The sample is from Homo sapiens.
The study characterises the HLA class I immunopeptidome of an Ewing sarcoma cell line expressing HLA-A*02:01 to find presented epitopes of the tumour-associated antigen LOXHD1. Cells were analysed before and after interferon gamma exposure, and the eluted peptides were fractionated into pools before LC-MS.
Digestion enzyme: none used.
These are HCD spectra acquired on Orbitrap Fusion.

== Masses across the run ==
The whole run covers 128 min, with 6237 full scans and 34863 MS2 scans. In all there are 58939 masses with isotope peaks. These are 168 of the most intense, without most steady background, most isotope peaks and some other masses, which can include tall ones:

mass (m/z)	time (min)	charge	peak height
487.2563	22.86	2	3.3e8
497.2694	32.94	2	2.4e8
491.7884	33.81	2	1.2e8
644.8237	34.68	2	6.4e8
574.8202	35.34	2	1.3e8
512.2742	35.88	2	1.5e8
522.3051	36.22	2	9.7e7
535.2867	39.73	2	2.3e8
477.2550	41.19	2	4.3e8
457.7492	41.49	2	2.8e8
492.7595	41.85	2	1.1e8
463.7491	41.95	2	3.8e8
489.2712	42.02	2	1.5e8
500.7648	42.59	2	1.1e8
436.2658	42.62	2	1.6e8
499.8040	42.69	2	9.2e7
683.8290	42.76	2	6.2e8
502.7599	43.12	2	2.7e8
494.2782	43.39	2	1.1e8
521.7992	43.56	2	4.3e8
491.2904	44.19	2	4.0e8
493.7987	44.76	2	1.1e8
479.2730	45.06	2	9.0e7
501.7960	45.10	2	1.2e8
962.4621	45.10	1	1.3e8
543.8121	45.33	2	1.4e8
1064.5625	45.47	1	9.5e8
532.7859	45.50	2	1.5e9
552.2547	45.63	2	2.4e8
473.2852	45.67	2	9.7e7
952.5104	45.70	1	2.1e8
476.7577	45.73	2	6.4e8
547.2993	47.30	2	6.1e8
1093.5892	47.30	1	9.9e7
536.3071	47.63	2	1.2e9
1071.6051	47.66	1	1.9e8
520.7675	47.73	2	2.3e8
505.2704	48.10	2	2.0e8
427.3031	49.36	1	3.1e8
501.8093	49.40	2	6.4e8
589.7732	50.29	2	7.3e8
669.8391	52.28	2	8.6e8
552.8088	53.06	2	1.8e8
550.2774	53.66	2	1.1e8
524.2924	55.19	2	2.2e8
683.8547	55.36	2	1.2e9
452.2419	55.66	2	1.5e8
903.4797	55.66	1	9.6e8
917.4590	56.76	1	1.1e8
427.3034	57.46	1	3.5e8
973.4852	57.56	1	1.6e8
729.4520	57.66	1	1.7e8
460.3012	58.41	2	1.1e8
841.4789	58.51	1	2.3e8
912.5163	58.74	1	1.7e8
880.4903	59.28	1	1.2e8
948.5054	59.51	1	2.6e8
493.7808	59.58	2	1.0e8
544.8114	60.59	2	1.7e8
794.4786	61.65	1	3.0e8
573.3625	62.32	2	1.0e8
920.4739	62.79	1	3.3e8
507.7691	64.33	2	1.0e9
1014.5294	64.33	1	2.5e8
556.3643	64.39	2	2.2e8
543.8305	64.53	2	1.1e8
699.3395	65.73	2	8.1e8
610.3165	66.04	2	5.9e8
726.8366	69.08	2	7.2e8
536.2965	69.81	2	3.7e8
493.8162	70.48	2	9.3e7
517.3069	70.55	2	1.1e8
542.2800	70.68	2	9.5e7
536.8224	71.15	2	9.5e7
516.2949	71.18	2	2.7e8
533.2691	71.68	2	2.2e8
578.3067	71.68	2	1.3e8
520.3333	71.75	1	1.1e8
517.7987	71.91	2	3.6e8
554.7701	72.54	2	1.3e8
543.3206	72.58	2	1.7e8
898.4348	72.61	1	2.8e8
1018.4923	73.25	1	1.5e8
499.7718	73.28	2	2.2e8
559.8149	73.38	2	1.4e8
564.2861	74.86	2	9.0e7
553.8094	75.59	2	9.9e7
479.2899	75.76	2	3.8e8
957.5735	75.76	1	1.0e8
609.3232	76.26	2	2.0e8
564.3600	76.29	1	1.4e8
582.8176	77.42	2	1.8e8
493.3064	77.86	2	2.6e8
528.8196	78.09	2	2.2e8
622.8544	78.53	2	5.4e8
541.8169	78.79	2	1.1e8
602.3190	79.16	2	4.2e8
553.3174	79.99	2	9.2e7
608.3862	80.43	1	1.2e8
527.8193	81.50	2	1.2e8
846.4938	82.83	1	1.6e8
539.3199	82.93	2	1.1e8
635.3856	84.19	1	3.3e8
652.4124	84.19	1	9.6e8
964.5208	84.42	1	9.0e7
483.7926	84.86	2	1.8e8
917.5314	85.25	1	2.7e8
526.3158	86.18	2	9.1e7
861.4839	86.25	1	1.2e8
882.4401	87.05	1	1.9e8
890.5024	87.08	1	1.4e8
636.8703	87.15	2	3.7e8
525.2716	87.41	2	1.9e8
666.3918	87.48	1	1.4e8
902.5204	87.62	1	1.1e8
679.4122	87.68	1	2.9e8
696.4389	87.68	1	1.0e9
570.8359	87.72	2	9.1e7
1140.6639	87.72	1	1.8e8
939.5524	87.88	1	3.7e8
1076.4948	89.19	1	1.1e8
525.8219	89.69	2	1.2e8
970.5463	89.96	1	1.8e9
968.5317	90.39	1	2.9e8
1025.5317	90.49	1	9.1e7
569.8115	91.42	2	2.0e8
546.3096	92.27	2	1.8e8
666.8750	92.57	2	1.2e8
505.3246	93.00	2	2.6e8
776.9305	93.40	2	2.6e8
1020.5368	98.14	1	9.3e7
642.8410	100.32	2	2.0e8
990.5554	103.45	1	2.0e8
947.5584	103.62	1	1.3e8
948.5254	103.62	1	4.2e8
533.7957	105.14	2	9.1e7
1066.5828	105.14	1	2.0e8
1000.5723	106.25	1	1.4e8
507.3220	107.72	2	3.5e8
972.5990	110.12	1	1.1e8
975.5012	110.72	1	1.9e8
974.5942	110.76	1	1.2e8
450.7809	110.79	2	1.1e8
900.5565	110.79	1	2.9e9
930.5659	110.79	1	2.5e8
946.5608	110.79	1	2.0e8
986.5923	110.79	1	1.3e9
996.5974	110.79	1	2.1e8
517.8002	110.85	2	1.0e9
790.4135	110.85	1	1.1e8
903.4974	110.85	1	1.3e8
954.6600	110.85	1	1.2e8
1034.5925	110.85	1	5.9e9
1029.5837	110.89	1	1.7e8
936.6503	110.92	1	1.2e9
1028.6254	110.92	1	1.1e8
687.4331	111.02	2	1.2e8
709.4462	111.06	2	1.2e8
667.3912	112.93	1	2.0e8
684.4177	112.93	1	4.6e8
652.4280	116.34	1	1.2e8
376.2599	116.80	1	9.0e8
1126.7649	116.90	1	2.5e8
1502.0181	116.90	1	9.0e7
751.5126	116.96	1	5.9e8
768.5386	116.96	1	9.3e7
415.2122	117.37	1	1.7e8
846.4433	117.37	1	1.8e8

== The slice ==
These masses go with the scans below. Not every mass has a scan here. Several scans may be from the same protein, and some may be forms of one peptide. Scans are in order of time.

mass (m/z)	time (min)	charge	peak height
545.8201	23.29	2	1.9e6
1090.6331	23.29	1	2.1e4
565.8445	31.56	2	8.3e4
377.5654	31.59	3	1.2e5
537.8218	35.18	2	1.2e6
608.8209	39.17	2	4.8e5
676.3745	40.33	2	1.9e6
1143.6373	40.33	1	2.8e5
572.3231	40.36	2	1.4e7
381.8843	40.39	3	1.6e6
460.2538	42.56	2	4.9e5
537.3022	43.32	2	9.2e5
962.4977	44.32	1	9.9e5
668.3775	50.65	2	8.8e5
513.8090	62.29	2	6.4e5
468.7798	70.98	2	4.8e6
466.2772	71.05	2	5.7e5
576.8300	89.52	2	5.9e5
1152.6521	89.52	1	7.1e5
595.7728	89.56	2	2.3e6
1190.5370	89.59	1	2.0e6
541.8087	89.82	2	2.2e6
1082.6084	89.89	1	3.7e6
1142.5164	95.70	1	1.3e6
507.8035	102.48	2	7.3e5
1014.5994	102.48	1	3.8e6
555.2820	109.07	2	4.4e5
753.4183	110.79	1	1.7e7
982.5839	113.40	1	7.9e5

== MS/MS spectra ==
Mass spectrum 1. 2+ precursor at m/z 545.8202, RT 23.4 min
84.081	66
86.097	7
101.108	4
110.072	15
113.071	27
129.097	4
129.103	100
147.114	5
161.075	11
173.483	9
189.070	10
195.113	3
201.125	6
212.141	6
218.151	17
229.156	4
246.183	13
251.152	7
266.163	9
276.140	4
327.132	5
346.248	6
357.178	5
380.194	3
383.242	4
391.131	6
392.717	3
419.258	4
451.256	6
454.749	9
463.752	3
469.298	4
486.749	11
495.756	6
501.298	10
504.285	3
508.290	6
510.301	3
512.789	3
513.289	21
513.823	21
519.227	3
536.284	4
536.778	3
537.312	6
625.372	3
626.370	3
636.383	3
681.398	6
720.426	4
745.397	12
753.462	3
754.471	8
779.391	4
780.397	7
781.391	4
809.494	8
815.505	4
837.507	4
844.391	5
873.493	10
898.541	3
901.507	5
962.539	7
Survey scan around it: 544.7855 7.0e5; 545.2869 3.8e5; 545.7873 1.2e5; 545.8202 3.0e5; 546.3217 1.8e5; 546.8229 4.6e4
Candidates, best first:
* KM(ox)QDLLKKA - 0.99
Ions assigned: 218.151 -> y2; 346.248 -> y3; 815.505 -> y7; 962.539 -> y8; 276.140 -> b2; 519.227 -> b4; 745.397 -> b6; 873.493 -> b7; 501.298 -> b8 2+; 201.125 -> y2-NH3; 898.541 -> y8-CH4SO; 212.141 -> b2-CH4SO; 681.398 -> b6-CH4SO; 809.494 -> b7-CH4SO; 101.108 -> a1; 513.823 -> prec-CH4SO 2+; 537.312 -> prec-NH3 2+; 84.081 -> Imm-K-NH3; 86.097 -> Imm-L/I

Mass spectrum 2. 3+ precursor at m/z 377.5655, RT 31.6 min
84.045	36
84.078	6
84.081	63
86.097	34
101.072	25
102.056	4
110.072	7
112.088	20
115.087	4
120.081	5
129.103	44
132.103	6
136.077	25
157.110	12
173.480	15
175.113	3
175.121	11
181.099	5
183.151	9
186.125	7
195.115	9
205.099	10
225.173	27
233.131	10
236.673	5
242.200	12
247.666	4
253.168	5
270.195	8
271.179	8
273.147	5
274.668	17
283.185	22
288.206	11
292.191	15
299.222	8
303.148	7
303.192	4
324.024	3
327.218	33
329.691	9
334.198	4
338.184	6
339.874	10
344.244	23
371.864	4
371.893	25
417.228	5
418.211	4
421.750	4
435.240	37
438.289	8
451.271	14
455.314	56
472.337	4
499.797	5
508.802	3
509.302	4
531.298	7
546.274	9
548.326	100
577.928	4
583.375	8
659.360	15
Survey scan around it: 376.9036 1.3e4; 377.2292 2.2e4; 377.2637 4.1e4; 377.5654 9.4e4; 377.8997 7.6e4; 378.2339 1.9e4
Candidates, best first:
* RIGKQPYRL - 0.99
Ions assigned: 132.103 -> y1; 288.206 -> y2; 451.271 -> y3; 548.326 -> y4; 274.668 -> y4 2+; 270.195 -> b2; 327.218 -> b3; 455.314 -> b4; 583.375 -> b5; 292.191 -> b5 2+; 271.179 -> y2-NH3; 531.298 -> y4-NH3; 659.360 -> y5-NH3; 253.168 -> b2-NH3; 438.289 -> b4-NH3; 283.185 -> b5-H2O 2+; 242.200 -> a2; 299.222 -> a3; 371.893 -> prec-NH3 3+; 186.125 -> int GK; 417.228 -> int PYR; 84.045 -> Imm-Q-NH3; 84.081 -> Imm-K-NH3; 86.097 -> Imm-L/I; 101.072 -> Imm-Q; 112.088 -> Imm-R-NH3; 136.077 -> Imm-Y

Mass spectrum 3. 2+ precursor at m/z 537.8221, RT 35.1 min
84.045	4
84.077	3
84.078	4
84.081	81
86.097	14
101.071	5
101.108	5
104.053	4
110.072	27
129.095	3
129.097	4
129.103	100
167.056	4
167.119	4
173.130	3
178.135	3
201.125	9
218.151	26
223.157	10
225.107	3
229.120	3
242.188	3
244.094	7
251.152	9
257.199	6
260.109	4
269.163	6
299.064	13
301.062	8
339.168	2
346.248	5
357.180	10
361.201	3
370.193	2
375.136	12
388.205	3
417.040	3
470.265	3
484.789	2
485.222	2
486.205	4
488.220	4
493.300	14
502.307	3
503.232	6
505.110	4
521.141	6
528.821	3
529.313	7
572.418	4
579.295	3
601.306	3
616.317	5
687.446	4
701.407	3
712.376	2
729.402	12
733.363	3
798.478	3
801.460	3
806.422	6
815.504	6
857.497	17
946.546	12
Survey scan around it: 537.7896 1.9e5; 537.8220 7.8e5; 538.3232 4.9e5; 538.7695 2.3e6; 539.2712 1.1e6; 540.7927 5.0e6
Compared with scan 1, this peptide measures about 16.00 Da lighter. The peaks in common include that scan's y2, y3 and y7. Shifted by that mass, divided by the ion's charge: scan 1's b4 to 503.232, b6 to 729.402, b7 to 857.497, b8 2+ to 493.300, y8 to 946.546.
Candidates, best first:
* KMQDLLKKA - 0.99
Ions assigned: 218.151 -> y2; 346.248 -> y3; 572.418 -> y5; 687.446 -> y6; 815.504 -> y7; 946.546 -> y8; 388.205 -> b3; 503.232 -> b4; 616.317 -> b5; 729.402 -> b6; 857.497 -> b7; 493.300 -> b8 2+; 201.125 -> y2-NH3; 798.478 -> y7-NH3; 370.193 -> b3-H2O; 485.222 -> b4-H2O; 486.205 -> b4-NH3; 712.376 -> b6-NH3; 484.789 -> b8-NH3 2+; 101.108 -> a1; 701.407 -> a6; 528.821 -> prec-H2O 2+; 529.313 -> prec-NH3 2+; 357.180 -> int QDL; 375.136 -> int MQD; 470.265 -> int QDLL; 488.220 -> int MQDL; 84.045 -> Imm-Q-NH3; 84.081 -> Imm-K-NH3; 86.097 -> Imm-L/I; 101.071 -> Imm-Q; 104.053 -> Imm-M

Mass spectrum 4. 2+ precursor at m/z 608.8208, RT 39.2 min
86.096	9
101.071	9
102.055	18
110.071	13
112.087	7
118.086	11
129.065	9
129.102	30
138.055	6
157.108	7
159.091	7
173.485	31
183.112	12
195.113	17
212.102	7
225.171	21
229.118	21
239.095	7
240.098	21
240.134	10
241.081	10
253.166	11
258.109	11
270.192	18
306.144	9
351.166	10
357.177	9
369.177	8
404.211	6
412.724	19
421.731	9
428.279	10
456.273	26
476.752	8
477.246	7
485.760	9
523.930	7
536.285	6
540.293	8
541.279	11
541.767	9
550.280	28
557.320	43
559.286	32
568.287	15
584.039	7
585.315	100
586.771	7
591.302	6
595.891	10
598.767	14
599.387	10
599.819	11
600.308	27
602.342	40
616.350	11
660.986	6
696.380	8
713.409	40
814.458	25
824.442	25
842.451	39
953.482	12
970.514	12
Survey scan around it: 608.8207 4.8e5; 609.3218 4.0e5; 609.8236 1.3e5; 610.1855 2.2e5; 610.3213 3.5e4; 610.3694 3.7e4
Candidates, best first:
* RLWEKEQEV - 0.99
Ions assigned: 118.086 -> y1; 270.192 -> b2; 456.273 -> b3; 585.315 -> b4; 713.409 -> b5; 842.451 -> b6; 421.731 -> b6 2+; 970.514 -> b7; 485.760 -> b7 2+; 550.280 -> b8 2+; 229.118 -> y2-H2O; 357.177 -> y3-H2O; 253.166 -> b2-NH3; 568.287 -> b4-NH3; 696.380 -> b5-NH3; 824.442 -> b6-H2O; 412.724 -> b6-H2O 2+; 953.482 -> b7-NH3; 476.752 -> b7-H2O 2+; 477.246 -> b7-NH3 2+; 541.279 -> b8-H2O 2+; 541.767 -> b8-NH3 2+; 428.279 -> a3; 557.320 -> a4; 814.458 -> a6; 599.819 -> prec-H2O 2+; 600.308 -> prec-NH3 2+; 240.098 -> int EQ-H2O; 258.109 -> int EQ; 86.096 -> Imm-L/I; 101.071 -> Imm-Q; 102.055 -> Imm-E; 112.087 -> Imm-R-NH3; 159.091 -> Imm-W

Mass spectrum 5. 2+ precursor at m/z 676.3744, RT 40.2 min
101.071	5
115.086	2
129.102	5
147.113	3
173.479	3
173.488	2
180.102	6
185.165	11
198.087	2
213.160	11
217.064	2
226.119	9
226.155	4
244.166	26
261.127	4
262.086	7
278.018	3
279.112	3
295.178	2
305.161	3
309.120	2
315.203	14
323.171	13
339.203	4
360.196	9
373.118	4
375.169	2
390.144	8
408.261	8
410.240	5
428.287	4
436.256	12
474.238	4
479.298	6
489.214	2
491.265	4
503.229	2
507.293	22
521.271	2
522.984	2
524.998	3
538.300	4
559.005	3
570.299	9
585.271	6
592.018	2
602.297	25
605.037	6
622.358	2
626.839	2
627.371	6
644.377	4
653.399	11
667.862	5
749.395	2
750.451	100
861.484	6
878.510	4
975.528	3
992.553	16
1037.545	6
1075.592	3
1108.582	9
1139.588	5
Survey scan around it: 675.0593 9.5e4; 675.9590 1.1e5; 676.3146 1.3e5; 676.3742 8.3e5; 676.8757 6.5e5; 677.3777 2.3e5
Candidates, best first:
* VLM(ox)NQPPQIAPK - 0.99
Ions assigned: 147.113 -> y1; 244.166 -> y2; 315.203 -> y3; 428.287 -> y4; 653.399 -> y6; 750.451 -> y7; 878.510 -> y8; 992.553 -> y9; 1139.588 -> y10; 570.299 -> y10 2+; 626.839 -> y11 2+; 213.160 -> b2; 360.196 -> b3; 474.238 -> b4; 602.297 -> b5; 1037.545 -> b9; 1108.582 -> b10; 129.102 -> y1-H2O; 226.155 -> y2-H2O; 861.484 -> y8-NH3; 975.528 -> y9-NH3; 1075.592 -> y10-CH4SO; 538.300 -> y10-CH4SO 2+; 410.240 -> b4-CH4SO; 585.271 -> b5-NH3; 185.165 -> a2; 644.377 -> prec-CH4SO 2+; 667.862 -> prec-NH3 2+; 226.119 -> int QP; 261.127 -> int LM(ox); 262.086 -> int M(ox)N; 323.171 -> int QPP; 339.203 -> int PQI; 375.169 -> int LM(ox)N; 390.144 -> int M(ox)NQ; 436.256 -> int PPQI; 503.229 -> int LM(ox)NQ; 507.293 -> int PPQIA; 101.071 -> Imm-Q

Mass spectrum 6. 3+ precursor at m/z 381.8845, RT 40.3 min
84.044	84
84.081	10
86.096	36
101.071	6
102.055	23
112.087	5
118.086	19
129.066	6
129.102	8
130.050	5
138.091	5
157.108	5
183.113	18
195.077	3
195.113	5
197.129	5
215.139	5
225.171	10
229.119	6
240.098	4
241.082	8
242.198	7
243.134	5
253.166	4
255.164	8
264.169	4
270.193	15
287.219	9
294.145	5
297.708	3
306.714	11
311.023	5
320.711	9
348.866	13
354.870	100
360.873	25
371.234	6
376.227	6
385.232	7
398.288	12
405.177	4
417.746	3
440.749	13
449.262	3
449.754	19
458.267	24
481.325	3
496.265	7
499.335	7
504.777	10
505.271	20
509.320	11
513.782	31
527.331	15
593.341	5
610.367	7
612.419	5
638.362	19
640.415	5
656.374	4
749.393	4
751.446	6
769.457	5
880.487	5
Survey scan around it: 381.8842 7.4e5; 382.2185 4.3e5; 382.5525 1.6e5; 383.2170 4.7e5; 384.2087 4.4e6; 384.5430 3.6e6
Candidates, best first:
* RLKELEEQV - 0.99
Ions assigned: 118.086 -> y1; 270.193 -> b2; 398.288 -> b3; 527.331 -> b4; 264.169 -> b4 2+; 640.415 -> b5; 320.711 -> b5 2+; 769.457 -> b6; 385.232 -> b6 2+; 449.754 -> b7 2+; 513.782 -> b8 2+; 229.119 -> y2-NH3; 253.166 -> b2-NH3; 509.320 -> b4-H2O; 255.164 -> b4-H2O 2+; 751.446 -> b6-H2O; 376.227 -> b6-H2O 2+; 880.487 -> b7-H2O; 440.749 -> b7-H2O 2+; 504.777 -> b8-H2O 2+; 505.271 -> b8-NH3 2+; 242.198 -> a2; 499.335 -> a4; 612.419 -> a5; 84.044 -> Imm-E-H2O; 84.081 -> Imm-K-NH3; 86.096 -> Imm-L/I; 101.071 -> Imm-Q; 102.055 -> Imm-E; 112.087 -> Imm-R-NH3

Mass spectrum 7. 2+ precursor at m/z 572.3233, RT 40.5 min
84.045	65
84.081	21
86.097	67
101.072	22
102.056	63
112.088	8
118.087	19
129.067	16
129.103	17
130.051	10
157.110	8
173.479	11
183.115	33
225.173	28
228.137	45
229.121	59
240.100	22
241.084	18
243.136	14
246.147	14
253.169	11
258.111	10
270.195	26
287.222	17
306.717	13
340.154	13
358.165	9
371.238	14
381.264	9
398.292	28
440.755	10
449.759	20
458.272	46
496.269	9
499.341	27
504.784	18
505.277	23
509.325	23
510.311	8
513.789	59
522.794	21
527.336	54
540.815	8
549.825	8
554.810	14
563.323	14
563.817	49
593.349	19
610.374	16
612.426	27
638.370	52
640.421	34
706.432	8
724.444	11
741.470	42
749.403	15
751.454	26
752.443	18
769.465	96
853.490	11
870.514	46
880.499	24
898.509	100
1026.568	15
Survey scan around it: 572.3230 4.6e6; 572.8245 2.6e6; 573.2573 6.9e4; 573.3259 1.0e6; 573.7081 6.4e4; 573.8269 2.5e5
The same neutral mass as scan 6, at another charge and at about the same time. Recurring here: scan 6's b2, b3, b4, b5, b6, b7 2+, b8 2+ and y1.
Candidates, best first:
* RLKELEEQV - 0.99
Ions assigned: 118.087 -> y1; 246.147 -> y2; 270.195 -> b2; 398.292 -> b3; 527.336 -> b4; 640.421 -> b5; 769.465 -> b6; 898.509 -> b7; 449.759 -> b7 2+; 1026.568 -> b8; 513.789 -> b8 2+; 228.137 -> y2-H2O; 229.121 -> y2-NH3; 358.165 -> y3-NH3; 253.169 -> b2-NH3; 381.264 -> b3-NH3; 509.325 -> b4-H2O; 510.311 -> b4-NH3; 751.454 -> b6-H2O; 752.443 -> b6-NH3; 880.499 -> b7-H2O; 440.755 -> b7-H2O 2+; 504.784 -> b8-H2O 2+; 505.277 -> b8-NH3 2+; 499.341 -> a4; 612.426 -> a5; 741.470 -> a6; 870.514 -> a7; 563.323 -> prec-H2O 2+; 563.817 -> prec-NH3 2+; 240.100 -> int EQ-H2O; 243.136 -> int EL; 258.111 -> int EQ; 84.045 -> Imm-E-H2O; 84.081 -> Imm-K-NH3; 86.097 -> Imm-L/I; 101.072 -> Imm-Q; 102.056 -> Imm-E; 112.088 -> Imm-R-NH3

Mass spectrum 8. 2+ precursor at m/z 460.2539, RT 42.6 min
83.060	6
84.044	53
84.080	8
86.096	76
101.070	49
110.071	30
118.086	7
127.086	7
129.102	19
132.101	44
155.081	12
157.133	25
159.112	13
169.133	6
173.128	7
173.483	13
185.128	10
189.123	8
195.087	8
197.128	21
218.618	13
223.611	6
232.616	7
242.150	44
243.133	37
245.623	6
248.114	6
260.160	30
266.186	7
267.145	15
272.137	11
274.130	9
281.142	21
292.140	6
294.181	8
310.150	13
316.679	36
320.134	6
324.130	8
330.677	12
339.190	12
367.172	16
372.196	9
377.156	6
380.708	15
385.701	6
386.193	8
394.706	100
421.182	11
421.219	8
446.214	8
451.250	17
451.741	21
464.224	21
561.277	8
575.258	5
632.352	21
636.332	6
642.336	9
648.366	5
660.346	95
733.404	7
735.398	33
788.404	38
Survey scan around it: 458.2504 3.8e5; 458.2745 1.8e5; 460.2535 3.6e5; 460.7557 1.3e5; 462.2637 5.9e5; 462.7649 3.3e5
Candidates, best first:
* ATHGPPVQL - 0.95
Ions assigned: 132.101 -> y1; 260.160 -> y2; 310.150 -> b3; 367.172 -> b4; 464.224 -> b5; 232.616 -> b5 2+; 561.277 -> b6; 281.142 -> b6 2+; 660.346 -> b7; 330.677 -> b7 2+; 788.404 -> b8; 394.706 -> b8 2+; 242.150 -> y2-H2O; 243.133 -> y2-NH3; 155.081 -> b2-H2O; 292.140 -> b3-H2O; 446.214 -> b5-H2O; 223.611 -> b5-H2O 2+; 272.137 -> b6-H2O 2+; 642.336 -> b7-H2O; 385.701 -> b8-H2O 2+; 386.193 -> b8-NH3 2+; 632.352 -> a7; 451.250 -> prec-H2O 2+; 451.741 -> prec-NH3 2+; 169.133 -> int PV-CO; 195.087 -> int HG; 197.128 -> int PV; 294.181 -> int PPV; 84.044 -> Imm-Q-NH3; 86.096 -> Imm-L/I; 101.070 -> Imm-Q; 110.071 -> Imm-H

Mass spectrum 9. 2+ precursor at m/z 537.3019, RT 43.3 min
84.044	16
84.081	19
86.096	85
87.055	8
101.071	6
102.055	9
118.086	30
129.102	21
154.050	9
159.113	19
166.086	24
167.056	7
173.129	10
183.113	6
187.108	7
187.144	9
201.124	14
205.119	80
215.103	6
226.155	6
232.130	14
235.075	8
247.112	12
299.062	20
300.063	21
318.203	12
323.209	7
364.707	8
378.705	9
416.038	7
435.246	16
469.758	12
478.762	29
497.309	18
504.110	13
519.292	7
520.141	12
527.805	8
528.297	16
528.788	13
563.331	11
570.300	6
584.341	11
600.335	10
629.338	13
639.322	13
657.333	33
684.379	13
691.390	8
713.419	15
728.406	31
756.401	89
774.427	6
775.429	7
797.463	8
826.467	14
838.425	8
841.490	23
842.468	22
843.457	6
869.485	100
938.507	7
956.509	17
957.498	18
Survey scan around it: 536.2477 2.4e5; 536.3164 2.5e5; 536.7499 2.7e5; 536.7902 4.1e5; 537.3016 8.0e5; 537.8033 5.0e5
Candidates, best first:
* TPRTNSVISV - 0.75
* NRIDASVLSV - 0.15
More than one sequence is compatible with the scan.
Ions assigned (first sequence): 118.086 -> y1; 205.119 -> y2; 318.203 -> y3; 570.300 -> b5; 657.333 -> b6; 756.401 -> b7; 378.705 -> b7 2+; 869.485 -> b8; 435.246 -> b8 2+; 956.509 -> b9; 478.762 -> b9 2+; 187.108 -> y2-H2O; 600.335 -> y6-H2O; 639.322 -> b6-H2O; 938.507 -> b9-H2O; 469.758 -> b9-H2O 2+; 629.338 -> a6; 728.406 -> a7; 841.490 -> a8; 528.297 -> prec-H2O 2+; 528.788 -> prec-NH3 2+; 173.129 -> int IS-CO; 183.113 -> int IS-H2O; 201.124 -> int IS; 86.096 -> Imm-L/I; 87.055 -> Imm-N

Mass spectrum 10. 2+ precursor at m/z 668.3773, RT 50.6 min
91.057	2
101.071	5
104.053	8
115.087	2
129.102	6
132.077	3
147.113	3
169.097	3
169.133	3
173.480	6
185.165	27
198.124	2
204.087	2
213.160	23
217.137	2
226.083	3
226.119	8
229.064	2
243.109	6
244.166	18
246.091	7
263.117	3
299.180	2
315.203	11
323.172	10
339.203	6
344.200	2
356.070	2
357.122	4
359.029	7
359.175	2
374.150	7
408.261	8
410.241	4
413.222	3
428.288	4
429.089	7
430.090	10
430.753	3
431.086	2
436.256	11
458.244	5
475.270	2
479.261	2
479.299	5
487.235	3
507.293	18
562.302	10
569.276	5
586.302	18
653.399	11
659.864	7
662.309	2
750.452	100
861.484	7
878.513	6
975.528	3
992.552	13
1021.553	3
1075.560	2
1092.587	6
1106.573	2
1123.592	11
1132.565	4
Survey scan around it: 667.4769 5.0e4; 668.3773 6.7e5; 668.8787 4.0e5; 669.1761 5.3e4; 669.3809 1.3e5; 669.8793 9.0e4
Compared with scan 5, this peptide measures about 15.99 Da lighter. Shared peaks include that scan's y1, y2, y3, y4, y6, y7, y8 and y9. Shifted by that mass: that scan's b3 to 344.200, b4 to 458.244, b5 to 586.302, b9 to 1021.553, b10 to 1092.587.
Candidates, best first:
* VLMNQPPQIAPK - 0.99
Ions assigned: 147.113 -> y1; 244.166 -> y2; 315.203 -> y3; 428.288 -> y4; 653.399 -> y6; 750.452 -> y7; 878.513 -> y8; 992.552 -> y9; 1123.592 -> y10; 562.302 -> y10 2+; 213.160 -> b2; 344.200 -> b3; 458.244 -> b4; 586.302 -> b5; 1021.553 -> b9; 1092.587 -> b10; 129.102 -> y1-H2O; 861.484 -> y8-NH3; 975.528 -> y9-NH3; 1106.573 -> y10-NH3; 569.276 -> b5-NH3; 1075.560 -> b10-NH3; 185.165 -> a2; 659.864 -> prec-NH3 2+; 169.097 -> int AP; 198.124 -> int QP-CO; 226.119 -> int QP; 243.109 -> int NQ; 246.091 -> int MN; 323.172 -> int QPP; 339.203 -> int PQI; 359.175 -> int LMN; 374.150 -> int MNQ; 410.241 -> int PQIA; 436.256 -> int PPQI; 487.235 -> int LMNQ; 507.293 -> int PPQIA; 101.071 -> Imm-Q; 104.053 -> Imm-M

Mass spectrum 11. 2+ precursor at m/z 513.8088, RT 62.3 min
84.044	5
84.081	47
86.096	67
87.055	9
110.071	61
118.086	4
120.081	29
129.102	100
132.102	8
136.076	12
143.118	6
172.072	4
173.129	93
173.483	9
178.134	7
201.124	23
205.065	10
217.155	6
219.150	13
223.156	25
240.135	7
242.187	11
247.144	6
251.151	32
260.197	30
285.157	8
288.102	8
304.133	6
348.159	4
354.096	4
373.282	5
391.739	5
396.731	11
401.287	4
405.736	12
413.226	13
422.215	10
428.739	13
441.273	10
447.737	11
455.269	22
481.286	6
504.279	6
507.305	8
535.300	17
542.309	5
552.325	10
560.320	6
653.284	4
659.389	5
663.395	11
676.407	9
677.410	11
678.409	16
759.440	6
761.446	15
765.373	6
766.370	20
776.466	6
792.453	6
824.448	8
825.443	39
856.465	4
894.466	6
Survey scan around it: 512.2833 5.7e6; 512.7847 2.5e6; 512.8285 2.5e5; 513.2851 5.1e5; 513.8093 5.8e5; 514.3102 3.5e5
Candidates, best first:
* HLGNLKFVV - 0.99
Ions assigned: 118.086 -> y1; 217.155 -> y2; 776.466 -> y7; 251.151 -> b2; 422.215 -> b4; 535.300 -> b5; 663.395 -> b6; 405.736 -> b7 2+; 455.269 -> b8 2+; 759.440 -> y7-NH3; 792.453 -> b7-H2O; 396.731 -> b7-H2O 2+; 223.156 -> a2; 507.305 -> a5; 285.157 -> int LGN; 84.081 -> Imm-K-NH3; 86.096 -> Imm-L/I; 87.055 -> Imm-N; 110.071 -> Imm-H; 120.081 -> Imm-F

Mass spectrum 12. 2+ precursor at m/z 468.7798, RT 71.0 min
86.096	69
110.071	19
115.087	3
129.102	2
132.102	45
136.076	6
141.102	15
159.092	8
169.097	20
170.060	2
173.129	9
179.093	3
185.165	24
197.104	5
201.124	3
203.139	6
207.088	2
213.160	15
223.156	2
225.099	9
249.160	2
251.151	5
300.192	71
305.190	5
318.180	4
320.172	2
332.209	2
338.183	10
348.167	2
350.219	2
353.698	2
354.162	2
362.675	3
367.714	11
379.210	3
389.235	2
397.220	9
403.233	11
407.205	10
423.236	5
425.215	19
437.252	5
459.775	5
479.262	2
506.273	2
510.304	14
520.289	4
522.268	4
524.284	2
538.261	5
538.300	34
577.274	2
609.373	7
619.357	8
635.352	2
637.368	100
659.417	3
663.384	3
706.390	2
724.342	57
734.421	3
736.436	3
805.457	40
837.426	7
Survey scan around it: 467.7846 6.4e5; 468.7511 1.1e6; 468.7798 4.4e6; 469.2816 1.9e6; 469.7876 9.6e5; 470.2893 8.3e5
Candidates, best first:
* SLSHLVPAL - 0.85
* SLHSLVPAL - 0.05
Two adjacent residues could be the other way round.
Ions assigned (first sequence): 132.102 -> y1; 203.139 -> y2; 300.192 -> y3; 736.436 -> y7; 201.124 -> b2; 425.215 -> b4; 538.300 -> b5; 637.368 -> b6; 734.421 -> b7; 367.714 -> b7 2+; 805.457 -> b8; 403.233 -> b8 2+; 407.205 -> b4-H2O; 520.289 -> b5-H2O; 619.357 -> b6-H2O; 173.129 -> a2; 397.220 -> a4; 510.304 -> a5; 609.373 -> a6; 459.775 -> prec-H2O 2+; 141.102 -> int PA-CO; 169.097 -> int PA; 185.165 -> int LV-CO; 197.104 -> int SH-CO; 207.088 -> int SH-H2O; 213.160 -> int LV; 223.156 -> int HL-CO; 225.099 -> int SH; 251.151 -> int HL; 320.172 -> int LSH-H2O; 338.183 -> int LSH; 350.219 -> int HLV; 437.252 -> int SHLV; 86.096 -> Imm-L/I; 110.071 -> Imm-H

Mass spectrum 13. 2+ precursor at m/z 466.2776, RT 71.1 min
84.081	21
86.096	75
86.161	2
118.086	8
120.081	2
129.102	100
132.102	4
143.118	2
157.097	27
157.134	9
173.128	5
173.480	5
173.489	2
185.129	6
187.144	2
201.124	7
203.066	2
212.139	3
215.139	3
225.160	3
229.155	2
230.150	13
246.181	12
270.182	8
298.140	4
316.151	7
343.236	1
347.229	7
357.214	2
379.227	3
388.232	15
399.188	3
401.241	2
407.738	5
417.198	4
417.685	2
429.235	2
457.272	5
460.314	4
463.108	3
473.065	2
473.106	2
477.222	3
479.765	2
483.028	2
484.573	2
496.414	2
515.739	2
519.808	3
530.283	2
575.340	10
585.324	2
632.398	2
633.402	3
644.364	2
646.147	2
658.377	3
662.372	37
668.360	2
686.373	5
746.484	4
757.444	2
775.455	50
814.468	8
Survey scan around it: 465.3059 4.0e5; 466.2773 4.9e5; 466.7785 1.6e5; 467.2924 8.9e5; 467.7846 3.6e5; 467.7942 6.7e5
Candidates, best first:
* GVLSDLTKV - 0.99
Ions assigned: 118.086 -> y1; 246.181 -> y2; 347.229 -> y3; 460.314 -> y4; 575.340 -> y5; 662.372 -> y6; 775.455 -> y7; 388.232 -> y7 2+; 157.097 -> b2; 270.182 -> b3; 357.214 -> b4; 585.324 -> b6; 686.373 -> b7; 814.468 -> b8; 407.738 -> b8 2+; 229.155 -> y2-NH3; 644.364 -> y6-H2O; 757.444 -> y7-H2O; 379.227 -> y7-H2O 2+; 668.360 -> b7-H2O; 129.102 -> a2; 658.377 -> a7; 457.272 -> prec-H2O 2+; 173.128 -> int LS-CO; 187.144 -> int LT-CO; 201.124 -> int LS; 203.066 -> int SD; 212.139 -> int TK-H2O; 215.139 -> int LT; 230.150 -> int TK; 298.140 -> int LSD-H2O; 316.151 -> int LSD; 343.236 -> int LTK; 417.198 -> int SDLT; 429.235 -> int LSDL; 84.081 -> Imm-K-NH3; 86.096 -> Imm-L/I

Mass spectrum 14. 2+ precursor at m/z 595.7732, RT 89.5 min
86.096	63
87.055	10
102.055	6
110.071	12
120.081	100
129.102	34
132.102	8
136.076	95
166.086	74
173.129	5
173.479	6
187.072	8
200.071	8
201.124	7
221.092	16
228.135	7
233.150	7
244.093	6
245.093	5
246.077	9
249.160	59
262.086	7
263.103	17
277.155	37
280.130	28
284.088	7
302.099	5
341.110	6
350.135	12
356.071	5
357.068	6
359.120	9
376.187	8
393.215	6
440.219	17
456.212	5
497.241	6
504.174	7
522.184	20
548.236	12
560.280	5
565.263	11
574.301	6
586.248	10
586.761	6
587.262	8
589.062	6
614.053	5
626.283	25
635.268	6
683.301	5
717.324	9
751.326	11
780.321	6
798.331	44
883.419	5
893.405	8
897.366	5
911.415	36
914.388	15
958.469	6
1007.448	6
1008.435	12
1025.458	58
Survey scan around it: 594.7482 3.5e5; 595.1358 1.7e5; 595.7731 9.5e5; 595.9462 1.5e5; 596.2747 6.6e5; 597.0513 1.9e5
Candidates, best first:
* YLYGEGDLNF - 0.99
Ions assigned: 166.086 -> y1; 280.130 -> y2; 393.215 -> y3; 565.263 -> y5; 751.326 -> y7; 914.388 -> y8; 277.155 -> b2; 440.219 -> b3; 497.241 -> b4; 626.283 -> b5; 683.301 -> b6; 798.331 -> b7; 911.415 -> b8; 1025.458 -> b9; 263.103 -> y2-NH3; 376.187 -> y3-NH3; 548.236 -> y5-NH3; 897.366 -> y8-NH3; 780.321 -> b7-H2O; 893.405 -> b8-H2O; 1007.448 -> b9-H2O; 1008.435 -> b9-NH3; 249.160 -> a2; 883.419 -> a8; 587.262 -> prec-NH3 2+; 187.072 -> int GE; 221.092 -> int YG; 228.135 -> int LN; 244.093 -> int GEG; 284.088 -> int EGD-H2O; 302.099 -> int EGD; 350.135 -> int YGE; 359.120 -> int GEGD; 86.096 -> Imm-L/I; 87.055 -> Imm-N; 102.055 -> Imm-E; 120.081 -> Imm-F; 136.076 -> Imm-Y

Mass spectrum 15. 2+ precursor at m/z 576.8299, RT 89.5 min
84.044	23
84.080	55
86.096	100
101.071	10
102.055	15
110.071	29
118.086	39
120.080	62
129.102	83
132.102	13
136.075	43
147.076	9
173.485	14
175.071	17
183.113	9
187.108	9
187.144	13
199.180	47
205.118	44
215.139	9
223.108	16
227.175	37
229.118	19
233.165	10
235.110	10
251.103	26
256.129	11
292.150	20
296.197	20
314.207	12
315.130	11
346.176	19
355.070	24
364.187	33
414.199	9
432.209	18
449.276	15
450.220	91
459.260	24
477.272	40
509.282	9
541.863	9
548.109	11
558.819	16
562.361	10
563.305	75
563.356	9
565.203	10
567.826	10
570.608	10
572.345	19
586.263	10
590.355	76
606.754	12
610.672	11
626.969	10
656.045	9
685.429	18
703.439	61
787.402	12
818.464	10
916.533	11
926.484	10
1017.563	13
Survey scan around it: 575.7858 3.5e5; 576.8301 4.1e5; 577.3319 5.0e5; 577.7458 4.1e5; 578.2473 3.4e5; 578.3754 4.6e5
Candidates, best first:
* ILSYIIGTSSV - 0.99
Ions assigned: 118.086 -> y1; 205.118 -> y2; 292.150 -> y3; 450.220 -> y5; 563.305 -> y6; 926.484 -> y9; 227.175 -> b2; 314.207 -> b3; 477.272 -> b4; 590.355 -> b5; 703.439 -> b6; 187.108 -> y2-H2O; 432.209 -> y5-H2O; 296.197 -> b3-H2O; 459.260 -> b4-H2O; 572.345 -> b5-H2O; 685.429 -> b6-H2O; 1017.563 -> b10-H2O; 199.180 -> a2; 449.276 -> a4; 562.361 -> a5; 567.826 -> prec-H2O 2+; 147.076 -> int SS-CO; 175.071 -> int SS; 223.108 -> int SY-CO; 251.103 -> int SY; 346.176 -> int LSY-H2O; 364.187 -> int LSY; 86.096 -> Imm-L/I; 136.075 -> Imm-Y

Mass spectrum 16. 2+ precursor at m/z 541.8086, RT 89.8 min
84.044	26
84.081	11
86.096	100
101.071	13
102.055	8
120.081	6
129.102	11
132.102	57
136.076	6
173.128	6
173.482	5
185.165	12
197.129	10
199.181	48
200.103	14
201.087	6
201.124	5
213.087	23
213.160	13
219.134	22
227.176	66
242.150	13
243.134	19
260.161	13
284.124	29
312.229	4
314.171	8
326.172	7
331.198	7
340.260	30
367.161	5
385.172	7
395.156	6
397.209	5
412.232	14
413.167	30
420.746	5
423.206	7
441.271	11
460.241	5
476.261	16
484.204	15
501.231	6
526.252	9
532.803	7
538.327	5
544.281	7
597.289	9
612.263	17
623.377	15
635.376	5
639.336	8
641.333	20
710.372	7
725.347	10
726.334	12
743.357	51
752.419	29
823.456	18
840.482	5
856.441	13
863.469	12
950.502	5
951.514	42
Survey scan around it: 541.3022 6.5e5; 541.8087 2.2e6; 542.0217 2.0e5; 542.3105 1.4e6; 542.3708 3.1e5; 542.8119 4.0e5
Candidates, best first:
* LLLPDAEAQL - 0.99
Ions assigned: 132.102 -> y1; 260.161 -> y2; 331.198 -> y3; 460.241 -> y4; 743.357 -> y7; 856.441 -> y8; 227.176 -> b2; 340.260 -> b3; 623.377 -> b6; 752.419 -> b7; 823.456 -> b8; 951.514 -> b9; 242.150 -> y2-H2O; 243.134 -> y2-NH3; 314.171 -> y3-NH3; 725.347 -> y7-H2O; 726.334 -> y7-NH3; 199.181 -> a2; 532.803 -> prec-H2O 2+; 200.103 -> int AQ; 201.087 -> int AE; 213.087 -> int PD; 284.124 -> int PDA; 326.172 -> int LPD; 397.209 -> int LPDA; 413.167 -> int PDAE; 484.204 -> int PDAEA; 612.263 -> int PDAEAQ; 84.044 -> Imm-E-H2O; 86.096 -> Imm-L/I; 101.071 -> Imm-Q; 102.055 -> Imm-E

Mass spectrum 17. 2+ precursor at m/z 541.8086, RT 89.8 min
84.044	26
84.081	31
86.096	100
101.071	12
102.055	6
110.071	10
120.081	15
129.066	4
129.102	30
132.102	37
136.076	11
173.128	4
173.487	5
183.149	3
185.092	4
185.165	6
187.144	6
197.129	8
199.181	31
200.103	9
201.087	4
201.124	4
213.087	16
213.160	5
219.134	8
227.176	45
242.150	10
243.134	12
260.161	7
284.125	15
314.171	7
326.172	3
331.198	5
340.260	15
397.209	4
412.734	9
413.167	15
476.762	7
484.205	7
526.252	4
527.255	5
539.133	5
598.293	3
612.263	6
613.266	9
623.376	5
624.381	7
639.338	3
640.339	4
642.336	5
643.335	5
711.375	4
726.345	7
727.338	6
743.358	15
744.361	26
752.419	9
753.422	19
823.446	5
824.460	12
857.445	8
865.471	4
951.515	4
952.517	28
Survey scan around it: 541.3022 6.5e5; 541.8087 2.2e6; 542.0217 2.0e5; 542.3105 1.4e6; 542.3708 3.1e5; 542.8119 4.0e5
The same precursor as scan 16 and at about the same time. Shared peaks include scan 16's b3, b6, b7, b9, y1, y2, y3 and y7.
Candidates, best first:
* LLLPDAEAQL - 0.99
Ions assigned: 132.102 -> y1; 260.161 -> y2; 331.198 -> y3; 743.358 -> y7; 227.176 -> b2; 340.260 -> b3; 623.376 -> b6; 752.419 -> b7; 951.515 -> b9; 242.150 -> y2-H2O; 243.134 -> y2-NH3; 314.171 -> y3-NH3; 199.181 -> a2; 185.092 -> int PD-CO; 200.103 -> int AQ; 201.087 -> int AE; 213.087 -> int PD; 284.125 -> int PDA; 326.172 -> int LPD; 397.209 -> int LPDA; 413.167 -> int PDAE; 484.205 -> int PDAEA; 612.263 -> int PDAEAQ; 84.044 -> Imm-E-H2O; 86.096 -> Imm-L/I; 101.071 -> Imm-Q; 102.055 -> Imm-E

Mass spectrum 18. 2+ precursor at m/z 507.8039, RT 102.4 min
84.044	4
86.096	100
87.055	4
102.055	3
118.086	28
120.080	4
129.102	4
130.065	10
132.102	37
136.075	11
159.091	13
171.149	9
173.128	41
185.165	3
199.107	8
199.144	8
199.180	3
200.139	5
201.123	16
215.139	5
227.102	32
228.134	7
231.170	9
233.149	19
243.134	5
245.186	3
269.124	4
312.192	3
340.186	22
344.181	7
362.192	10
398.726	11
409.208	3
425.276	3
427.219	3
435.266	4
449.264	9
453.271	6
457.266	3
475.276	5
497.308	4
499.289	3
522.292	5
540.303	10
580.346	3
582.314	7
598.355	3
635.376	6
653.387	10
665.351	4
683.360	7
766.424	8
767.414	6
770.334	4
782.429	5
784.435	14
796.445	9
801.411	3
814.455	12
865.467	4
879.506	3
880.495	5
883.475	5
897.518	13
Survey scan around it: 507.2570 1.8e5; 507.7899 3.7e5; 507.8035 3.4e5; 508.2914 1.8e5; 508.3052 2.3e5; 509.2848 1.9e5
Candidates, best first:
* VVLNATWLV - 0.99
Ions assigned: 118.086 -> y1; 231.170 -> y2; 199.144 -> b2; 497.308 -> b5; 598.355 -> b6; 784.435 -> b7; 897.518 -> b8; 580.346 -> b6-H2O; 766.424 -> b7-H2O; 767.414 -> b7-NH3; 879.506 -> b8-H2O; 880.495 -> b8-NH3; 171.149 -> a2; 499.289 -> prec-NH3 2+; 86.096 -> Imm-L/I; 87.055 -> Imm-N; 159.091 -> Imm-W
Likely co-fragmented peptide: SLPEIIETL, 2+, precursor 507.79. Ions: 132.102 -> y1; 201.123 -> b2; 233.149 -> y2; 362.192 -> y3; 427.219 -> b4; 475.276 -> y4; 540.303 -> b5; 653.387 -> b6; 782.429 -> b7; 814.455 -> y7; 883.475 -> b8

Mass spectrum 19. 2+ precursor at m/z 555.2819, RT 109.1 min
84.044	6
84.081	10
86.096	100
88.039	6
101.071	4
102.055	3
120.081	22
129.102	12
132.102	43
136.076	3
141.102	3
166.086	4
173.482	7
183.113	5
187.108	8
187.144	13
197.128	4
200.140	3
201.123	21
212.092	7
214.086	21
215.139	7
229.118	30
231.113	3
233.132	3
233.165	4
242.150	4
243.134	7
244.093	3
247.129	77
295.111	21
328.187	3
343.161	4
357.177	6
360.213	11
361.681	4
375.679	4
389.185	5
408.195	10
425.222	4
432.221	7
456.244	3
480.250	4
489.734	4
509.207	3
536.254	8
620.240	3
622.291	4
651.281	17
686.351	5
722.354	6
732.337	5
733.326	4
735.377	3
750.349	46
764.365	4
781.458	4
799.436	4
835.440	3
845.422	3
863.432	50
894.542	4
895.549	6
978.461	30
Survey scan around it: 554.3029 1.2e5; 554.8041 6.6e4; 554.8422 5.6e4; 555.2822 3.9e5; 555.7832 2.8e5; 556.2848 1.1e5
Candidates, best first:
* FM(ox)LQDVLDL - 0.70
* FM(ox)LQDVIDL - 0.30
The sequence fits with Ile and with Leu.
Ions assigned (first sequence): 132.102 -> y1; 247.129 -> y2; 360.213 -> y3; 295.111 -> b2; 408.195 -> b3; 536.254 -> b4; 651.281 -> b5; 750.349 -> b6; 863.432 -> b7; 978.461 -> b8; 229.118 -> y2-H2O; 231.113 -> b2-CH4SO; 686.351 -> b6-CH4SO; 732.337 -> b6-H2O; 733.326 -> b6-NH3; 799.436 -> b7-CH4SO; 845.422 -> b7-H2O; 722.354 -> a6; 835.440 -> a7; 242.150 -> int LQ; 244.093 -> int QD; 328.187 -> int DVL; 343.161 -> int QDV; 357.177 -> int LQD; 389.185 -> int M(ox)LQ; 456.244 -> int LQDV; 84.044 -> Imm-Q-NH3; 86.096 -> Imm-L/I; 88.039 -> Imm-D; 101.071 -> Imm-Q; 120.081 -> Imm-F

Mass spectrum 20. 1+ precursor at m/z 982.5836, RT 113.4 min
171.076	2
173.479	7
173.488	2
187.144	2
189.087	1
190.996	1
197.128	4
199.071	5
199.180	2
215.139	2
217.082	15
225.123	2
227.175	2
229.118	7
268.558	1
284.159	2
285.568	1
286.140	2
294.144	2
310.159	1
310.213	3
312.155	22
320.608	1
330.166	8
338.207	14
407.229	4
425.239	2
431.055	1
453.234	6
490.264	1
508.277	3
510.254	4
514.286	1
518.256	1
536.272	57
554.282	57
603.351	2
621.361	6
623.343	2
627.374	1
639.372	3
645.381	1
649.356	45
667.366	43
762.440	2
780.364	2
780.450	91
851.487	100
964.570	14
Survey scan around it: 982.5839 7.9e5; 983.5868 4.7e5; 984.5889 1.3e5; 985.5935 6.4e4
Candidates, best first:
* (pyro)-QLLDTLLAI - 0.99
Ions assigned: 645.381 -> y6; 225.123 -> b2; 338.207 -> b3; 453.234 -> b4; 554.282 -> b5; 667.366 -> b6; 780.450 -> b7; 851.487 -> b8; 627.374 -> y6-H2O; 536.272 -> b5-H2O; 649.356 -> b6-H2O; 762.440 -> b7-H2O; 197.128 -> a2; 310.213 -> a3; 425.239 -> a4; 639.372 -> a6; 964.570 -> prec-H2O; 187.144 -> int TL-CO; 189.087 -> int DT-CO; 199.071 -> int DT-H2O; 199.180 -> int LL-CO; 215.139 -> int TL; 217.082 -> int DT; 227.175 -> int LL; 229.118 -> int LD; 312.155 -> int LDT-H2O; 330.166 -> int LDT

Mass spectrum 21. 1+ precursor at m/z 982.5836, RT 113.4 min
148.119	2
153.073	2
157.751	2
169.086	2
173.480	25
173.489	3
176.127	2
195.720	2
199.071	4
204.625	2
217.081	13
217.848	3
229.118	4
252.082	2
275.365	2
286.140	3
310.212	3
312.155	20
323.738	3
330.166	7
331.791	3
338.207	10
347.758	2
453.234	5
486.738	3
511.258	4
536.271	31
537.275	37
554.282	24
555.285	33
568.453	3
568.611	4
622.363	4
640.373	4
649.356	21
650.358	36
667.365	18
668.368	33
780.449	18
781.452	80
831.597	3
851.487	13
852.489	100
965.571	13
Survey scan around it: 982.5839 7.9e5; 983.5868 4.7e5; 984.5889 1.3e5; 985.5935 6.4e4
Same precursor as scan 20 and at about the same time. The peaks in common include that scan's b3, b4, b5, b6, b7 and b8.
Candidates, best first:
* (pyro)-QLLDTLLAI - 0.99
Ions assigned: 338.207 -> b3; 453.234 -> b4; 554.282 -> b5; 667.365 -> b6; 780.449 -> b7; 851.487 -> b8; 536.271 -> b5-H2O; 649.356 -> b6-H2O; 310.212 -> a3; 312.155 -> int LDT-H2O; 330.166 -> int LDT

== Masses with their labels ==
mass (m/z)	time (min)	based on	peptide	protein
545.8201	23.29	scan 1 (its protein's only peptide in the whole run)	KM(ox)QDLLKKA	CASP7 (rests on one peptide)
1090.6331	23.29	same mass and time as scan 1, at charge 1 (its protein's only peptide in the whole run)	KM(ox)QDLLKKA	CASP7 (rests on one peptide)
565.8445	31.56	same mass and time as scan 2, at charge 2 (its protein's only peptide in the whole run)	RIGKQPYRL	LRATD2 (rests on one peptide)
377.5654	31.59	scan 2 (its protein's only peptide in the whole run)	RIGKQPYRL	LRATD2 (rests on one peptide)
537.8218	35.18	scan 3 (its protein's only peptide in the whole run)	KMQDLLKKA	CASP7 (rests on one peptide)
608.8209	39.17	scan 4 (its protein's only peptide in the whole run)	RLWEKEQEV	LZTS3 (rests on one peptide)
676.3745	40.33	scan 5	VLM(ox)NQPPQIAPK	EIF4G1
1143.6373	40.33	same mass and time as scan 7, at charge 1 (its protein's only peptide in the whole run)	RLKELEEQV	KANK1 (rests on one peptide)
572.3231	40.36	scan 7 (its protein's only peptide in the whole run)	RLKELEEQV	KANK1 (rests on one peptide)
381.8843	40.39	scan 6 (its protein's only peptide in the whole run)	RLKELEEQV	KANK1 (rests on one peptide)
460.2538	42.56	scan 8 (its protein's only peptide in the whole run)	ATHGPPVQL	TLE3 (rests on one peptide)
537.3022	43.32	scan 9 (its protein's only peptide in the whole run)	TPRTNSVISV (uncertain)	DLC1, if the peptide is right (rests on one peptide)
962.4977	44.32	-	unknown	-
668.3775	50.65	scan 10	VLMNQPPQIAPK	EIF4G1
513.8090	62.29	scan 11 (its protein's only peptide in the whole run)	HLGNLKFVV	MYO1D (rests on one peptide)
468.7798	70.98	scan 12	SLSHLVPAL	INTS4
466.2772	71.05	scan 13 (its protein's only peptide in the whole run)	GVLSDLTKV	TSPAN14 (rests on one peptide)
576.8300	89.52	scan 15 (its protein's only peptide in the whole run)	ILSYIIGTSSV	SLC7A1 (rests on one peptide)
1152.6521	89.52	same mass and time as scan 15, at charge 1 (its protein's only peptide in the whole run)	ILSYIIGTSSV	SLC7A1 (rests on one peptide)
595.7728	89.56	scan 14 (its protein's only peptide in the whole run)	YLYGEGDLNF	TAB2 (rests on one peptide)
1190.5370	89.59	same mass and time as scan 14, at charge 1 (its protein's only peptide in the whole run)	YLYGEGDLNF	TAB2 (rests on one peptide)
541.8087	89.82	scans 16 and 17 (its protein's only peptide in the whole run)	LLLPDAEAQL	TMEM128 (rests on one peptide)
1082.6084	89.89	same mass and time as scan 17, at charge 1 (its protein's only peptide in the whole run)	LLLPDAEAQL	TMEM128 (rests on one peptide)
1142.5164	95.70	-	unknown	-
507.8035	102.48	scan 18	VVLNATWLV	SCD
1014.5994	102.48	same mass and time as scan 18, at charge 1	VVLNATWLV	SCD
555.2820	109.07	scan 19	FM(ox)LQDVLDL (I or L uncertain)	EIF4G1 (or a close relative)
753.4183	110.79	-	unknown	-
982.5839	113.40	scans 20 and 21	(pyro)-QLLDTLLAI	INTS4

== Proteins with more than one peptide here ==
- Scans 5, 10 and 19: 2 peptides of Eukaryotic translation initiation factor 4 gamma 1 (EIF4G1, Q04637). These scans cover residues 163-174 and 977-985 of its 1599 residues. 1 of the peptides could also come from a close relative.
- Scans 12, 20 and 21: 2 peptides of Integrator complex subunit 4 (INTS4, Q96HW7). These scans cover residues 129-137 and 579-587 of its 963 residues.